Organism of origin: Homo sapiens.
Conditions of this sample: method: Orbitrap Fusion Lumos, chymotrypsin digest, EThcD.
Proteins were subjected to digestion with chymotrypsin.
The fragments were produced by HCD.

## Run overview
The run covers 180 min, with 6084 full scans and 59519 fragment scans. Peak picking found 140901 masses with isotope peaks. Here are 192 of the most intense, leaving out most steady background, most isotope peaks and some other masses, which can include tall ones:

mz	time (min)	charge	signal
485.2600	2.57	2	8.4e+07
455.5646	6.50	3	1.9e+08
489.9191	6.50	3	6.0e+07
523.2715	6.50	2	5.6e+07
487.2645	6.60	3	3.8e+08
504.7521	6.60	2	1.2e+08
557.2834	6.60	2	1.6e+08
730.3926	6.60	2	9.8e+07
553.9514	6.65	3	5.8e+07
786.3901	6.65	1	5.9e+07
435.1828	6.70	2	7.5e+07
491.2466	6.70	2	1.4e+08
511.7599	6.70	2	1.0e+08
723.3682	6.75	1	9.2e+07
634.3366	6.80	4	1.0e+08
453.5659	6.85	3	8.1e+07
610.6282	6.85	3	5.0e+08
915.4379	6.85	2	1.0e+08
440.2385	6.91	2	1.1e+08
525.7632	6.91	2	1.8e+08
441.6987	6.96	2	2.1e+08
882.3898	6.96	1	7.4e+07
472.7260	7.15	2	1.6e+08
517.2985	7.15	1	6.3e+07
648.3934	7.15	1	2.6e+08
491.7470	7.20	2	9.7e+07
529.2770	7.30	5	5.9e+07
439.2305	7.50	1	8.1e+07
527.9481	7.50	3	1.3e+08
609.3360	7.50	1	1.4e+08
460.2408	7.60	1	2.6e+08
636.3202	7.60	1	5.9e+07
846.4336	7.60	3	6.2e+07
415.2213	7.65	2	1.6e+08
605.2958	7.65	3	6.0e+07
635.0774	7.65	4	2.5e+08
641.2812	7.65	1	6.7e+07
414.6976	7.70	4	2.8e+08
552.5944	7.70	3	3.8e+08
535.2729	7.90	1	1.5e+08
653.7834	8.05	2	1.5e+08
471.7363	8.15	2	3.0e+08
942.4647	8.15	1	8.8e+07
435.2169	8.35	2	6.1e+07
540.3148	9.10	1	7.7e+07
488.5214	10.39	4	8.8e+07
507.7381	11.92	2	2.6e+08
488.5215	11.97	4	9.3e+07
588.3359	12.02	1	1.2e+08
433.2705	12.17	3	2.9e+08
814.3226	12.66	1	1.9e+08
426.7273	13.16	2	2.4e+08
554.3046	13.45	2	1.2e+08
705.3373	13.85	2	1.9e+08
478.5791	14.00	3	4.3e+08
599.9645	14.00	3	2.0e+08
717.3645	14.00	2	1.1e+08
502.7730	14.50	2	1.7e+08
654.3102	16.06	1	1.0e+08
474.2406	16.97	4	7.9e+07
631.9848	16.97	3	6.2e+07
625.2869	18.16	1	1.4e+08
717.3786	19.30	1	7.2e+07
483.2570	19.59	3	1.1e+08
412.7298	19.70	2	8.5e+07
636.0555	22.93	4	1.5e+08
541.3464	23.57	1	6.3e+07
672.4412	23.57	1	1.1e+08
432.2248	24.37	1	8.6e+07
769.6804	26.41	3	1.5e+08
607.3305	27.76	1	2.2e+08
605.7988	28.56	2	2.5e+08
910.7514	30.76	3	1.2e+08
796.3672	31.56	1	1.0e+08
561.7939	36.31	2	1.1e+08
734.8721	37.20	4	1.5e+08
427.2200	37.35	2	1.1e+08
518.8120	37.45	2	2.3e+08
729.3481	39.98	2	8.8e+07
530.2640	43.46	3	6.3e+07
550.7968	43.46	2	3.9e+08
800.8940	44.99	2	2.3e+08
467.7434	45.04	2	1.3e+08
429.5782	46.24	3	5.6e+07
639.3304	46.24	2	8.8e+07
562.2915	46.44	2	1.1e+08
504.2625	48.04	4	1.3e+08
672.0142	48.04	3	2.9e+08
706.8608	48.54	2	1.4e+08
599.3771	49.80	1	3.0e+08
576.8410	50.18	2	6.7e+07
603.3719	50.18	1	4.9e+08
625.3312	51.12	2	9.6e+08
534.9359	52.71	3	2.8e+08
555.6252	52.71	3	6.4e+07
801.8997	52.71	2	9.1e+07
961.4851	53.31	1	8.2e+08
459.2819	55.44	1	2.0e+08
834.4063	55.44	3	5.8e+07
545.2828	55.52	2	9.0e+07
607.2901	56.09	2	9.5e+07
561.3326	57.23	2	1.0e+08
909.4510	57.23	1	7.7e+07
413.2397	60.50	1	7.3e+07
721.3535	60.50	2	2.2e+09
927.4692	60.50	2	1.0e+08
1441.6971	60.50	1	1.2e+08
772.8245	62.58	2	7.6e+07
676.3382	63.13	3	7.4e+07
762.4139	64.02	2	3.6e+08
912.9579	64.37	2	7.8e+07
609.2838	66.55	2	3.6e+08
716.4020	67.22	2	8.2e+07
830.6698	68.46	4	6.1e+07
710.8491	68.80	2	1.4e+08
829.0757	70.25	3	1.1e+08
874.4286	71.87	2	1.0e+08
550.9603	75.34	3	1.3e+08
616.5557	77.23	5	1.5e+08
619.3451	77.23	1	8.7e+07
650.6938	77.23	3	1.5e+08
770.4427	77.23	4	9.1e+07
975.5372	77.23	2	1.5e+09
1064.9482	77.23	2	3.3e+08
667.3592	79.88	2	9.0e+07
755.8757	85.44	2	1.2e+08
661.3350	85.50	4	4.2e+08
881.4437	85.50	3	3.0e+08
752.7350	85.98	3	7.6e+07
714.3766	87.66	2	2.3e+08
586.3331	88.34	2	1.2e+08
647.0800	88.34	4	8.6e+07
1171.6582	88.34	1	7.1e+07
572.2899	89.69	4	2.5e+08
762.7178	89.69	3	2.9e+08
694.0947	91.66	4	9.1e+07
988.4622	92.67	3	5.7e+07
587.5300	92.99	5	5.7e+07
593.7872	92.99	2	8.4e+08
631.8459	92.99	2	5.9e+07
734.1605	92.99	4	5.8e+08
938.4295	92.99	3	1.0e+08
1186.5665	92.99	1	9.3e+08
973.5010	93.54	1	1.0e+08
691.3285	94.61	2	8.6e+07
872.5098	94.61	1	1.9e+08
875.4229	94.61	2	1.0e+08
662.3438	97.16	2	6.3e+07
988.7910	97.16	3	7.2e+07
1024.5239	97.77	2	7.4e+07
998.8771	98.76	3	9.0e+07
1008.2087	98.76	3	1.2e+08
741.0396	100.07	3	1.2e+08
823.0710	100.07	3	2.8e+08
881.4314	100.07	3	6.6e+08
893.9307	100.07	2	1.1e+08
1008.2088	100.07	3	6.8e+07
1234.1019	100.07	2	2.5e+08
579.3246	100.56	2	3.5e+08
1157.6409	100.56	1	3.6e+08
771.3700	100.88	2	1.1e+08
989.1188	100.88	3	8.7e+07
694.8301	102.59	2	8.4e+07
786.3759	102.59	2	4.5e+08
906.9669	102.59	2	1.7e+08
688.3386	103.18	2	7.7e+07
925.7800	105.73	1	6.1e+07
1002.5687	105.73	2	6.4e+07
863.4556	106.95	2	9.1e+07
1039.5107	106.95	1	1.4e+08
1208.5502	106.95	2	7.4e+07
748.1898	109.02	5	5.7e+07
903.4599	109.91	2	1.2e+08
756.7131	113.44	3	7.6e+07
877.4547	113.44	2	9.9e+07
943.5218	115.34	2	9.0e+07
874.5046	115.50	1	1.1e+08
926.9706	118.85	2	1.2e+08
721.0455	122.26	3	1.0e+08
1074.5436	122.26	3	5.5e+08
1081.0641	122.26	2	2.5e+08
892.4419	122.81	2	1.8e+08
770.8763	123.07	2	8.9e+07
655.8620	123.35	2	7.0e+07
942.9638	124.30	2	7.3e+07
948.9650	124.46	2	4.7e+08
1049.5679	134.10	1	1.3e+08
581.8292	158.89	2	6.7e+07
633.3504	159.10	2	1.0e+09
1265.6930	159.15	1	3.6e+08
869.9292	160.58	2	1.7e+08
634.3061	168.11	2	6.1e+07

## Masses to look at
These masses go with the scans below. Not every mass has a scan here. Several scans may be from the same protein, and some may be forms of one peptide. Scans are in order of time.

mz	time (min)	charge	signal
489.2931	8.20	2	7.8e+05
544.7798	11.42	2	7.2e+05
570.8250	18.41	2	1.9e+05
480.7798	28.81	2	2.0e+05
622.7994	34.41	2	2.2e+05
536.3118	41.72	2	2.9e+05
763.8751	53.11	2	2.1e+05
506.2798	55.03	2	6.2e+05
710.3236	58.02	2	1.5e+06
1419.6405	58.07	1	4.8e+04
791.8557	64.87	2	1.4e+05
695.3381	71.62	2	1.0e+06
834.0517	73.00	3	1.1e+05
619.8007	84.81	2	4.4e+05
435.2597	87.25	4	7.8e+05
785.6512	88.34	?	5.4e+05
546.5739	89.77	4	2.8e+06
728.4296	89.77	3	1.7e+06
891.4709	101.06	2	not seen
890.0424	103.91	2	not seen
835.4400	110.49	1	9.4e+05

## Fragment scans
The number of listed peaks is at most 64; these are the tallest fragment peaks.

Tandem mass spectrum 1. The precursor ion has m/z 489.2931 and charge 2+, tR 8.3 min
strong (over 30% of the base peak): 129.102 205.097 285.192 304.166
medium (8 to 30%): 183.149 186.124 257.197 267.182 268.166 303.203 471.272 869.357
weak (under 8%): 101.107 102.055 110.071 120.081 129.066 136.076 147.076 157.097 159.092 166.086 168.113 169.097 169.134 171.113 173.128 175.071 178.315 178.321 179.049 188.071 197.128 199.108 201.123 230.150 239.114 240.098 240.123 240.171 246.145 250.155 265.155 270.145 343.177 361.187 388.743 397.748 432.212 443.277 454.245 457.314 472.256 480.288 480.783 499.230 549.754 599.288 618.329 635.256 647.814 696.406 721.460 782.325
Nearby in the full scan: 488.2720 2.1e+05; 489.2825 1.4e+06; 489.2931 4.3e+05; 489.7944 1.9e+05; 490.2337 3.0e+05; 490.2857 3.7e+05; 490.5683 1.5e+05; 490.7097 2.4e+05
Interpreted peaks:
166.086,y1 +F
265.155,y2 +V
721.460,y6
239.114,b2-18
240.098,b2-17
696.406,b6-17
397.748,b7-18^2
480.288,parent-18^2
480.783,parent-17^2
101.107,imm K
120.081,imm F
Proposed sequence: QQVKTKVF, strong
Source protein: Alpha-2-macroglobulin (A2M, P01023)

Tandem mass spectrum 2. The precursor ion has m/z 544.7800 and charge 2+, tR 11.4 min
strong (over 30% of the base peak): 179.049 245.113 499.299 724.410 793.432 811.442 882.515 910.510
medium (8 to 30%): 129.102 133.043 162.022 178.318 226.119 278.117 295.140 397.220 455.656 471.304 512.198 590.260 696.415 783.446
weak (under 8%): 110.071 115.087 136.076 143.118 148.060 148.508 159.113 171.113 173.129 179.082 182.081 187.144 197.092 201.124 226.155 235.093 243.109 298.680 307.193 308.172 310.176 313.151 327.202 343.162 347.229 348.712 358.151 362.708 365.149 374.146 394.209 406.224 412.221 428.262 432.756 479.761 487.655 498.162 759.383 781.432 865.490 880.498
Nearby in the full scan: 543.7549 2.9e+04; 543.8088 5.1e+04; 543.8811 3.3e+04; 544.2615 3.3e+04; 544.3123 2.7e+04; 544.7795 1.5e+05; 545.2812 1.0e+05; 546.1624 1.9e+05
Interpreted peaks:
179.049,y1 +C(cam)
278.117,y2 +V
365.149,y3 +S
590.260,y5 +PQ
428.262,b4
499.299,b5 +A
298.680,b6^2 +P
724.410,b7 +Q
362.708,b7^2
811.442,b8 +S
406.224,b8^2
910.510,b9 +V
793.432,b8-18
397.220,b8-18^2
471.304,a5
696.415,a7
783.446,a8
882.515,a9
173.129,internal-VT-28
201.124,internal-VT
226.119,internal-PQ
295.140,internal-PQS-18
313.151,internal-PQS
412.221,internal-PQSV
133.043,imm C(cam)
Proposed sequence: RVTAAPQSVC(cam), very strong
Source protein: Alpha-2-macroglobulin (A2M, P01023)

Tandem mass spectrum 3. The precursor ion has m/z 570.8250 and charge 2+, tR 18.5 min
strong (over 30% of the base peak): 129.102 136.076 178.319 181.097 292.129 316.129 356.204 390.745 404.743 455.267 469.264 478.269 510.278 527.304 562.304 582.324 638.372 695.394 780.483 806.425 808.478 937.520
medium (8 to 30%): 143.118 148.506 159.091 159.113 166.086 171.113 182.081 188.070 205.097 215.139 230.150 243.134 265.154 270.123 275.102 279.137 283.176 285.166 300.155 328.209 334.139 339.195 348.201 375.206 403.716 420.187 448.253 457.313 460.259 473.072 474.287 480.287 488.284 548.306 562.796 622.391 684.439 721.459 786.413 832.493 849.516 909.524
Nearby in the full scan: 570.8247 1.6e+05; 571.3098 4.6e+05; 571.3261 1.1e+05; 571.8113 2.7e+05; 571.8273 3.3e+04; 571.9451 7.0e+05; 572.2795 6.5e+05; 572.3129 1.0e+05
Relative to scan 1, the neutral mass is about 163.06 Da heavier. Recurring here: that scan's y1, y2 and y6.
Interpreted peaks:
166.086,y1 +F
265.154,y2 +V
622.391,y5 +KTK
721.459,y6 +V
849.516,y7 +Q
292.129,b2 +YQ
420.187,b3 +Q
488.284,b8^2
832.493,y7-17
480.287,y8-18^2
275.102,b2-17
136.076,imm Y
Proposed sequence: YQQVKTKVF, strong
Source protein: Alpha-2-macroglobulin (A2M, P01023)

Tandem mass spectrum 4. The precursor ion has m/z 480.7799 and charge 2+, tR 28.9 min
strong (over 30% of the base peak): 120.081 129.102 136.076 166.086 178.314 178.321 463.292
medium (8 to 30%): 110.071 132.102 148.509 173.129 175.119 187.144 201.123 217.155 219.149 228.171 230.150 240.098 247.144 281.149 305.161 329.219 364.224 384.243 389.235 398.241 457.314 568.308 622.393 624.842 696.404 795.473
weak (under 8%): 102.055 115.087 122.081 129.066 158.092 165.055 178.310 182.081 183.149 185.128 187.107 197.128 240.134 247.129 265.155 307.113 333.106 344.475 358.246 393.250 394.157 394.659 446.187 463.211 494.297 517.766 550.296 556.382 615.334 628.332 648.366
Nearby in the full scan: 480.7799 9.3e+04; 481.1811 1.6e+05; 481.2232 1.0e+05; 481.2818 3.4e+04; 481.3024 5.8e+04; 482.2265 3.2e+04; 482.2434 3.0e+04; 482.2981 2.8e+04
Relative to scan 3, the neutral mass is about 180.09 Da lighter. Recurring here: that scan's y1, y2 and y5. Moved by the same mass, divided by the ion's charge: scan 3's b3 to 240.098 (b2 here), b8^2 to 398.241 (b7^2 here).
Interpreted peaks:
166.086,y1 +F
265.155,y2 +V
393.250,y3 +K
494.297,y4 +T
622.393,y5 +K
240.098,b2 +(pyro)-QQ
568.308,b5 +VKT
696.404,b6 +K
795.473,b7 +V
398.241,b7^2
247.144,y2-18
550.296,b5-18
389.235,b7-18^2
329.219,internal-VKT
358.246,internal-KTK
457.314,internal-VKTK
120.081,imm F
Proposed sequence: (pyro)-QQVKTKVF, very strong
Source protein: Alpha-2-macroglobulin (A2M, P01023)

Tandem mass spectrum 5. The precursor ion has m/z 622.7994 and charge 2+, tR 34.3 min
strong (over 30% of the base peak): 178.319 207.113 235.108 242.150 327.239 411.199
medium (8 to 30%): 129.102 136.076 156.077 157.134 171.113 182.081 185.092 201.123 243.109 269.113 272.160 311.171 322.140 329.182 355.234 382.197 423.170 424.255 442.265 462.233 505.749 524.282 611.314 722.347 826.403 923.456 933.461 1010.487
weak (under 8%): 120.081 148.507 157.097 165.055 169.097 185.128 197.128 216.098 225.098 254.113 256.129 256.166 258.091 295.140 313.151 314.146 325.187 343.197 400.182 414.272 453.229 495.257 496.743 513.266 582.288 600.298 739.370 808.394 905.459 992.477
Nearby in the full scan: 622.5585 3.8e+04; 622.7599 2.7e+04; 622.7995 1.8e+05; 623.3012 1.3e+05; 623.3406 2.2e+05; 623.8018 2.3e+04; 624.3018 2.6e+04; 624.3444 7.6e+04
Interpreted peaks:
156.077,y1 +H
243.109,y2 +S
314.146,y3 +A
411.199,y4 +P
524.282,y5 +L
611.314,y6 +S
739.370,y7 +Q
826.403,y8 +S
923.456,y9 +P
462.233,y9^2
1010.487,y10 +S
505.749,y10^2
235.108,b2 +SF
322.140,b3 +S
225.098,y2-18
722.347,y7-17
808.394,y8-18
453.229,y9-18^2
992.477,y10-18
496.743,y10-18^2
207.113,a2
157.097,internal-SP-28
169.097,internal-PA
185.092,internal-SP
201.123,internal-SL
216.098,internal-SQ
256.129,internal-PAS
295.140,internal-PSQ-18
311.171,internal-QSL-18
313.151,internal-PSQ
329.182,internal-QSL
400.182,internal-SPSQ
513.266,internal-PSQSL
120.081,imm F
Proposed sequence: SFSPSQSLPASH, very strong
Source protein: Alpha-2-macroglobulin (A2M, P01023)

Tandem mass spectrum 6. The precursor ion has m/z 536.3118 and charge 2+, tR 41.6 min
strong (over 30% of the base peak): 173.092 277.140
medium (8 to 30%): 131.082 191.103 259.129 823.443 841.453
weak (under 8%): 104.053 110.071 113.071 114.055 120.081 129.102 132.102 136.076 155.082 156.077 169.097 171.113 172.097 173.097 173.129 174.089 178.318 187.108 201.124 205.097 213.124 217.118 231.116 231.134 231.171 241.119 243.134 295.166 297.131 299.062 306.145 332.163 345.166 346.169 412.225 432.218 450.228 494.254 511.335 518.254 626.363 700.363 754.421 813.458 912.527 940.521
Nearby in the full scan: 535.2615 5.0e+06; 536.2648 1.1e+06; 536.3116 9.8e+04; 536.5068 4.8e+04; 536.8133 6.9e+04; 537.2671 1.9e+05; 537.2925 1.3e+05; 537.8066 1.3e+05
Interpreted peaks:
132.102,y1 +L
231.171,y2 +V
511.335,b5
626.363,b6 +D
754.421,b7 +Q
841.453,b8 +S
940.521,b9 +V
823.443,b8-18
412.225,b8-18^2
813.458,a8
912.527,a9
Proposed sequence: ALRAVDQSVL, strong
Source protein: Alpha-2-macroglobulin (A2M, P01023) (or a close relative)

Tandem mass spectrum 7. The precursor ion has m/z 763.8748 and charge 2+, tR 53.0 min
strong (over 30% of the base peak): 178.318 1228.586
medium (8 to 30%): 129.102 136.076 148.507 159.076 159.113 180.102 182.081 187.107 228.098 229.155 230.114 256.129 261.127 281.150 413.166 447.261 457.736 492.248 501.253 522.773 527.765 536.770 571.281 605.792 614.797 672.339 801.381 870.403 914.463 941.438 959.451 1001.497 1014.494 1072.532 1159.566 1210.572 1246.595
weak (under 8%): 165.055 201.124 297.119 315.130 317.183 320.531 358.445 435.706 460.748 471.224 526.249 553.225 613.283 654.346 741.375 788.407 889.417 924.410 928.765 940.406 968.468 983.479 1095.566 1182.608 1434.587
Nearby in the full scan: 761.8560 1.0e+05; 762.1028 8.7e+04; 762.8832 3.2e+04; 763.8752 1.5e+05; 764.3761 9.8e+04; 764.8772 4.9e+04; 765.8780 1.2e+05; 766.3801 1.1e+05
Interpreted peaks:
182.081,y1 +Y
281.150,y2 +V
526.249,y5 +ASS
613.283,y6 +S
261.127,b2 +LM(ox)
672.339,b6
801.381,b7 +E
914.463,b8 +L
457.736,b8^2
1001.497,b9 +S
501.253,b9^2
1072.532,b10 +A
536.770,b10^2
1159.566,b11 +S
1246.595,b12 +S
983.479,b9-18
492.248,b9-18^2
527.765,b10-18^2
1095.566,b11-64
571.281,b11-18^2
1182.608,b12-64
1228.586,b12-18
614.797,b12-18^2
159.076,internal-SA
159.113,internal-SV-28
187.107,internal-SV
201.124,internal-LS
413.166,internal-PDAE
136.076,imm Y
Proposed sequence: LM(ox)KPDAELSASSVY, very strong
Source protein: Alpha-2-macroglobulin (A2M, P01023)

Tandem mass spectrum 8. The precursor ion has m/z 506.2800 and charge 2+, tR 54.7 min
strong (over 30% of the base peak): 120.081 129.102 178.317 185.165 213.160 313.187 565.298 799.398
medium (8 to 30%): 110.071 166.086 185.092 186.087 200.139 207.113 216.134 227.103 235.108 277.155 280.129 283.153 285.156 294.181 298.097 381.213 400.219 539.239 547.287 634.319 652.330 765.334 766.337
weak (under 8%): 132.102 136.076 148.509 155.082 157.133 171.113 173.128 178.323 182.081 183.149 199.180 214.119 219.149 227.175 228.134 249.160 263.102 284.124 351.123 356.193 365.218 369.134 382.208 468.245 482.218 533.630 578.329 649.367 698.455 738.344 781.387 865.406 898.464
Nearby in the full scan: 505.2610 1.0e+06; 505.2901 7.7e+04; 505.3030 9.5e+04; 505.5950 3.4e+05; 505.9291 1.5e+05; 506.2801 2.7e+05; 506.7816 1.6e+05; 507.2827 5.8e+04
Interpreted peaks:
166.086,y1 +F
381.213,y3 +KS
468.245,y4 +S
565.298,y5 +P
283.153,y5^2
652.330,y6 +S
799.398,y7 +F
898.464,y8 +V
213.160,b2 +LV
235.108,y2-18
547.287,y5-18
634.319,y6-18
781.387,y7-18
185.165,a2
185.092,internal-SP
216.134,internal-SK
313.187,internal-PSK
400.219,internal-SPSK
120.081,imm F
Proposed sequence: LVFSPSKSF, very strong
Source protein: Alpha-2-macroglobulin (A2M, P01023)
Probably mixed in: HC(cam)ALGPEVANVAKF (3+, m/z 504.93): y2 294.181, b2 298.097, y3 365.218, b3 369.134, b4 482.218, b5 539.239, y5 578.329, y6 649.367, b7 765.334

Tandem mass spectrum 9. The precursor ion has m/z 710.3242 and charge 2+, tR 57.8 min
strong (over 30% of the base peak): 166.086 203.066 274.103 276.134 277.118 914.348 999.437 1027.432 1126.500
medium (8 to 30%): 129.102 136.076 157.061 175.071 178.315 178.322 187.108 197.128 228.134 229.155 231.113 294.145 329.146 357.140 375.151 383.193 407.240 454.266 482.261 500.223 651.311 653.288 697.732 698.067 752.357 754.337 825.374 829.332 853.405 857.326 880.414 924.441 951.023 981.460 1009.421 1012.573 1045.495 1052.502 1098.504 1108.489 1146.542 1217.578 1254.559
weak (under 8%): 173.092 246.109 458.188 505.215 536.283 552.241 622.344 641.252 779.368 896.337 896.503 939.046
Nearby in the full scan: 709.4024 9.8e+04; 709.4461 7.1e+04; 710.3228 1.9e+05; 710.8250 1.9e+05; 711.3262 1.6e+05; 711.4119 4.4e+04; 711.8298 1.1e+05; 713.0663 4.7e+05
Interpreted peaks:
166.086,y1 +F
294.145,y2 +Q
1045.495,y9
1146.542,y10 +T
1217.578,y11 +A
203.066,b2 +SN(deam)
274.103,b3 +A
375.151,b4 +T
857.326,b8
914.348,b9 +G
1027.432,b10 +L
1126.500,b11 +V
1254.559,b12 +Q
276.134,y2-18
277.118,y2-17
357.140,b4-18
458.188,b5-18
896.337,b9-18
1009.421,b10-18
505.215,b10-18^2
1108.489,b11-18
175.071,a2
246.109,a3
829.332,a8
999.437,a10
1098.504,a11
173.092,internal-AT
228.134,internal-VQ
407.240,internal-HGLV
Proposed sequence: SN(deam)ATTDEHGLVQF, strong
Source protein: Alpha-2-macroglobulin (A2M, P01023)

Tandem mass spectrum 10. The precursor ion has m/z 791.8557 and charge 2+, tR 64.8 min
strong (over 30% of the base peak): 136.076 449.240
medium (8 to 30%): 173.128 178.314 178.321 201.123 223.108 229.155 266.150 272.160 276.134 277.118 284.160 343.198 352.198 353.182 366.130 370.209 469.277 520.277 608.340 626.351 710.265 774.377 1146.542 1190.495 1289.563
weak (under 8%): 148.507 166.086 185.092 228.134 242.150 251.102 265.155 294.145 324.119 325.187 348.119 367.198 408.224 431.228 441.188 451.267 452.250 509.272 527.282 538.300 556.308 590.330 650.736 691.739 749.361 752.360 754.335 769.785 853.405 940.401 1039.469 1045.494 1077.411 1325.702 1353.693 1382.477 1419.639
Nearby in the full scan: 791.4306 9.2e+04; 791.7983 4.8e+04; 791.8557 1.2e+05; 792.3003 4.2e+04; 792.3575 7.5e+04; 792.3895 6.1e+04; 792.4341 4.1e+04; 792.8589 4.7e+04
Relative to scan 9, this peptide measures about 163.06 Da heavier. Shared peaks include that scan's y1, y2, y9 and y10. Shifted by that mass: that scan's b2 to 366.130 (b3 here), b9 to 1077.411 (b10 here), b10 to 1190.495 (b11 here), b11 to 1289.563 (b12 here).
Interpreted peaks:
166.086,y1 +F
294.145,y2 +Q
1045.494,y9
1146.542,y10 +T
1419.639,y13 +SN(deam)A
251.102,b2 +YS
366.130,b3 +N(deam)
1077.411,b10
1190.495,b11 +L
1289.563,b12 +V
276.134,y2-18
277.118,y2-17
348.119,b3-18
223.108,a2
136.076,imm Y
Proposed sequence: YSN(deam)ATTDEHGLVQF, very strong
Source protein: Alpha-2-macroglobulin (A2M, P01023)

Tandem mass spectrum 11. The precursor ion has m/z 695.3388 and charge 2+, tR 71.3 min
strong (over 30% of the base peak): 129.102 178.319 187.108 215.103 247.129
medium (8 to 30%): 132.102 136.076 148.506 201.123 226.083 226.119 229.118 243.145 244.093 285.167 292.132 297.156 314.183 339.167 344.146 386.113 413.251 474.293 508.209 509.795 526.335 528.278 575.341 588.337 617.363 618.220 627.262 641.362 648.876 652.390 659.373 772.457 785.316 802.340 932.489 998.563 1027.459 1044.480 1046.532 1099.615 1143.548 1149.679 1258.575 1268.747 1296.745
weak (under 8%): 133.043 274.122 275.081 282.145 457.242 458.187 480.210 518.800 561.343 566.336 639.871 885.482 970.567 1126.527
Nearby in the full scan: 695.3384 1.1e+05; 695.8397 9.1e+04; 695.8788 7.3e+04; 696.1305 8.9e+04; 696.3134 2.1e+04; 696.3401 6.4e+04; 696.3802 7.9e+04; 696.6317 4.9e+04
Interpreted peaks:
132.102,y1 +L
247.129,y2 +D
474.293,y4 +KV
588.337,y5 +N
659.373,y6 +A
772.457,y7 +L
932.489,y8 +C(cam)
1046.532,y9 +N
215.103,b2 +DV
344.146,b3 +E
458.187,b4 +N
618.220,b5 +C(cam)
802.340,b7 +LA
1044.480,b9 +NK
1143.548,b10 +V
1258.575,b11 +D
229.118,y2-18
641.362,y6-18
785.316,b7-17
1027.459,b9-17
1126.527,b10-17
187.108,a2
226.083,internal-EN-18
243.145,internal-NK
244.093,internal-EN
274.122,internal-C(cam)L
275.081,internal-NC(cam)
314.183,internal-ANK
413.251,internal-ANKV
457.242,internal-NKVD
133.043,imm C(cam)
Proposed sequence: DVENC(cam)LANKVDL, very strong
Source protein: Alpha-2-macroglobulin (A2M, P01023)

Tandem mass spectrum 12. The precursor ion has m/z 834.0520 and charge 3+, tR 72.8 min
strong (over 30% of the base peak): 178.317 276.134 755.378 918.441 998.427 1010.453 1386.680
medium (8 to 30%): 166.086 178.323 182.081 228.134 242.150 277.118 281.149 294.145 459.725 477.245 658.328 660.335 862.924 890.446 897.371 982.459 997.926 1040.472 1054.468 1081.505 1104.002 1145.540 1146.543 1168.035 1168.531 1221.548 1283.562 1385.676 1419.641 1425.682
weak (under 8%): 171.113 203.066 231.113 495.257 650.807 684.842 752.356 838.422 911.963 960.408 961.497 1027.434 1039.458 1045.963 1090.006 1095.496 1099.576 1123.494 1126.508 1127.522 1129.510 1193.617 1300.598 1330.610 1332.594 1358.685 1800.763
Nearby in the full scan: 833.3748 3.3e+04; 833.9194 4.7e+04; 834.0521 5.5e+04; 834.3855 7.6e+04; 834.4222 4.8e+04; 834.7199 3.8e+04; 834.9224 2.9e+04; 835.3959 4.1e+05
Compared with scan 10, this peptide measures about 917.44 Da heavier. The peaks in common include scan 10's y1, y2, y10 and y13. Moved by the same mass: that scan's b2 to 1168.531 (b10 here), b3 to 1283.562 (b11 here).
Interpreted peaks:
166.086,y1 +F
294.145,y2 +Q
1146.543,y10
1332.594,y12 +N(deam)A
1419.641,y13 +S
755.378,b7
918.441,b8 +Y
459.725,b8^2
1081.505,b9 +Y
1168.531,b10 +S
1283.562,b11 +N(deam)
1800.763,b16
997.926,b18^2 +HG
1054.468,b19^2 +L
1104.002,b20^2 +V
1168.035,b21^2 +Q
276.134,y2-18
277.118,y2-17
1129.510,y10-17
960.408,b17-18^2
1045.963,b19-17^2
1095.496,b20-17^2
890.446,a8
998.427,b18^2+i
Proposed sequence: IRGNEANYYSN(deam)ATTDEHGLVQF, very strong
Source protein: Alpha-2-macroglobulin (A2M, P01023)

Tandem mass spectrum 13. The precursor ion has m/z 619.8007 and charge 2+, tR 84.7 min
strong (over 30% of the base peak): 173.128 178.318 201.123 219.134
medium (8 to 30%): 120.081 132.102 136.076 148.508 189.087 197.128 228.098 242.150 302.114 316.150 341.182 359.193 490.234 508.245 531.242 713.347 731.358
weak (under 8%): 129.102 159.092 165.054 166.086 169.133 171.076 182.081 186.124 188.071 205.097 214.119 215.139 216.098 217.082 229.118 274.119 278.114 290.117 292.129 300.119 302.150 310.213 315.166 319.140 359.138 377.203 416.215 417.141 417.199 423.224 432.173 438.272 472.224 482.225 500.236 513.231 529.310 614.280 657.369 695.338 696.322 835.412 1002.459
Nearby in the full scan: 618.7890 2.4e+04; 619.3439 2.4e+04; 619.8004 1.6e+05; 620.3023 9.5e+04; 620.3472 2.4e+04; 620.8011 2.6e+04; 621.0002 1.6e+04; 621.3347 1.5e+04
Interpreted peaks:
132.102,y1 +L
219.134,y2 +S
377.203,y4 +GT
508.245,y5 +M
201.123,b2 +SI
316.150,b3 +N(deam)
417.199,b4 +T
731.358,b7 +TNV
359.193,y4-18
490.234,y5-18
500.236,b5-18
614.280,b6-18
713.347,b7-18
1002.459,b10-18
173.128,a2
171.076,internal-TS-18
186.124,internal-NV-28
189.087,internal-TS
214.119,internal-NV
216.098,internal-TN
217.082,internal-N(deam)T
229.118,internal-IN(deam)
290.117,internal-MGT
315.166,internal-TNV
416.215,internal-TTNV
432.173,internal-N(deam)TTN
Proposed sequence: SIN(deam)TTNVMGTSL, strong; else SINTTN(deam)VMGTSL, very weak
Source protein: Alpha-2-macroglobulin (A2M, P01023)

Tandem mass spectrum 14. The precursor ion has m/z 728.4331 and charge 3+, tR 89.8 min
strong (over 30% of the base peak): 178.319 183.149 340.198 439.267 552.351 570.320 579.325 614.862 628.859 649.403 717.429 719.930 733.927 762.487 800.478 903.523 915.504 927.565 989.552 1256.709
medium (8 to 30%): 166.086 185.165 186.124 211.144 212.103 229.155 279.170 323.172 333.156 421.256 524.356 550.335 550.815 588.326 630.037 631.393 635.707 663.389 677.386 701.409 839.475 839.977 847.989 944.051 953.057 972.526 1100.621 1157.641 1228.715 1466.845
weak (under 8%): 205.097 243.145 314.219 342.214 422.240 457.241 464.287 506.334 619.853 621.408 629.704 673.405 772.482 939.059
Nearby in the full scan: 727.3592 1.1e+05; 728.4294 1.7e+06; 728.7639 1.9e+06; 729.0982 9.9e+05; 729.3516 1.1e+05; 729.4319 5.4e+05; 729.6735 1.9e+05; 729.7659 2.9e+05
Interpreted peaks:
166.086,y1 +F
279.170,y2 +I
506.334,y4 +KV
717.429,y6 +PN
927.565,y8 +PI
464.287,y8^2
205.097,b2 +FG
333.156,b3 +Q
588.326,b5 +VR
701.409,b6 +L
800.478,b7 +V
915.504,b8 +D
972.526,b9 +G
1100.621,b10 +K
550.815,b10^2
1157.641,b11 +G
579.325,b11^2
1256.709,b12 +V
628.859,b12^2
677.386,b13^2 +P
1466.845,b14 +I
733.927,b14^2
839.475,b16^2 +PN
903.523,b17^2 +K
953.057,b18^2 +V
570.320,b5-18
619.853,b12-18^2
944.051,b18-18^2
772.482,a7
1228.715,a12
183.149,internal-PI-28
186.124,internal-GK
211.144,internal-PI
212.103,internal-PN
243.145,internal-NK
340.198,internal-PNK
342.214,internal-NKV
422.240,internal-PIPN
439.267,internal-PNKV
550.335,internal-PIPNK
552.351,internal-PNKVI
649.403,internal-PIPNKV
839.977,b16^2+i
Proposed sequence: FGQVRLVDGKGVPIPNKVIF, strong
Source protein: Alpha-2-macroglobulin (A2M, P01023)

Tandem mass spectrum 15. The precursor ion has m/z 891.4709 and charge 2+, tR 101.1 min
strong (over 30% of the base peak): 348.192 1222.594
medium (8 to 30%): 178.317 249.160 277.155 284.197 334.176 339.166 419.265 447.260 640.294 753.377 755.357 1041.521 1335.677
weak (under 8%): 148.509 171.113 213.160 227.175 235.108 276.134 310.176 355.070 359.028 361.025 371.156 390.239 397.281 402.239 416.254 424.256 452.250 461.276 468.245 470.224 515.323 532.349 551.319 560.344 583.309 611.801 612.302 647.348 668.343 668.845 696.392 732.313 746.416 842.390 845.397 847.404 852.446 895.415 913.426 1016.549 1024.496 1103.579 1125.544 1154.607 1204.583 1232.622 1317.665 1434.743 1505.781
Interpreted peaks:
310.176,y2 +KY
468.245,y4 +SA
640.294,y6 +GD
753.377,y7 +I
852.446,y8 +V
1024.496,y10 +GD
1125.544,y11 +T
1222.594,y12 +P
611.801,y12^2
1335.677,y13 +L
668.343,y13^2
1434.743,y14 +V
1505.781,y15 +A
277.155,b2 +IY
348.192,b3 +A
447.260,b4 +V
560.344,b5 +L
1204.583,y12-18
1317.665,y13-18
249.160,a2
419.265,a4
532.349,a5
171.113,internal-AV
213.160,internal-VL
235.108,internal-YA
284.197,internal-AVL
334.176,internal-YAV
371.156,internal-PTGD
470.224,internal-PTGDV
583.309,internal-PTGDVI
612.302,y12^2+i
668.845,y13^2+i
Proposed sequence: IYAVLPTGDVIGDSAKY, very strong
Source protein: Alpha-2-macroglobulin (A2M, P01023)

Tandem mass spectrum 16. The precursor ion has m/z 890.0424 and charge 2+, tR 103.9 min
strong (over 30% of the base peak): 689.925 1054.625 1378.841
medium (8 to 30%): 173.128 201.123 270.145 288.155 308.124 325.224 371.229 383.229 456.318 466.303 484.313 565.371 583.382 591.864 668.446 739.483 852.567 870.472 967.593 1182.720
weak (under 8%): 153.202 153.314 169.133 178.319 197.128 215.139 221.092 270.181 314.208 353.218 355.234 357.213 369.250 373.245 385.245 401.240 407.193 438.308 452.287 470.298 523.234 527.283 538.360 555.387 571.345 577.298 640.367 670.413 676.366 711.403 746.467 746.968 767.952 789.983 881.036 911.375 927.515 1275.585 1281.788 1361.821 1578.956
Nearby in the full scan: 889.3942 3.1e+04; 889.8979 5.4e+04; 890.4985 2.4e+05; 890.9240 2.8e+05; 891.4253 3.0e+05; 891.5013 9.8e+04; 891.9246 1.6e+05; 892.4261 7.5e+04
Interpreted peaks:
668.446,y6
739.483,y7 +A
852.567,y8 +I
967.593,y9 +D
1054.625,y10 +S
1182.720,y11 +K
591.864,y11^2
1281.788,y12 +V
1378.841,y13 +P
689.925,y13^2
746.467,y14^2 +I
1578.956,y15 +S
789.983,y15^2
201.123,b2 +SI
288.155,b3 +S
401.240,b4 +I
927.515,b9
767.952,b15^2
1361.821,y13-17
270.145,b3-18
383.229,b4-18
173.128,a2
373.245,a4
881.036,parent-18^2
169.133,internal-PV-28
197.128,internal-PV
314.208,internal-ISI
325.224,internal-PVK
438.308,internal-IPVK
527.283,internal-PVKSD
640.367,internal-PVKSDI
746.968,y14^2+i
Proposed sequence: SISIPVKSDIAPVARLL, very strong
Source protein: Alpha-2-macroglobulin (A2M, P01023)

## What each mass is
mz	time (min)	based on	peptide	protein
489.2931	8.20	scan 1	QQVKTKVF	A2M
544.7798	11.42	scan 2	RVTAAPQSVC(cam)	A2M
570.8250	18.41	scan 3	YQQVKTKVF	A2M
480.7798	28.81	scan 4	(pyro)-QQVKTKVF	A2M
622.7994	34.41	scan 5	SFSPSQSLPASH	A2M
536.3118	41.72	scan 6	ALRAVDQSVL	A2M (or a close relative)
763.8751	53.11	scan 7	LM(ox)KPDAELSASSVY	A2M
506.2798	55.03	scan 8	LVFSPSKSF	A2M
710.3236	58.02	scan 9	SN(deam)ATTDEHGLVQF	A2M
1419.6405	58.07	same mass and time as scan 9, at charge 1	SN(deam)ATTDEHGLVQF	A2M
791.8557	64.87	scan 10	YSN(deam)ATTDEHGLVQF	A2M
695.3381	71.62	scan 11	DVENC(cam)LANKVDL	A2M
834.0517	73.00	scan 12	IRGNEANYYSN(deam)ATTDEHGLVQF	A2M
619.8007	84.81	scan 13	SIN(deam)TTNVMGTSL (site uncertain)	A2M
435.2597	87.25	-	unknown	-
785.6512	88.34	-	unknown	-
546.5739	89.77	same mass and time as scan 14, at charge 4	FGQVRLVDGKGVPIPNKVIF	A2M
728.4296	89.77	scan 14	FGQVRLVDGKGVPIPNKVIF	A2M
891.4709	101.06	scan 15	IYAVLPTGDVIGDSAKY	A2M
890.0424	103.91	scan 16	SISIPVKSDIAPVARLL	A2M
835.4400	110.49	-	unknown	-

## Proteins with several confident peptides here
- Scans 1, 2, 3, 4, 5, 6, 7, 8, 9, 10, 11, 12, 13, 14, 15 and 16: 15 peptides of Alpha-2-macroglobulin (A2M, P01023). These scans cover residues 301-309, 366-419, 450-458, 525-582 and 586-619 of its 1474 residues. 1 of the peptides could also come from a close relative.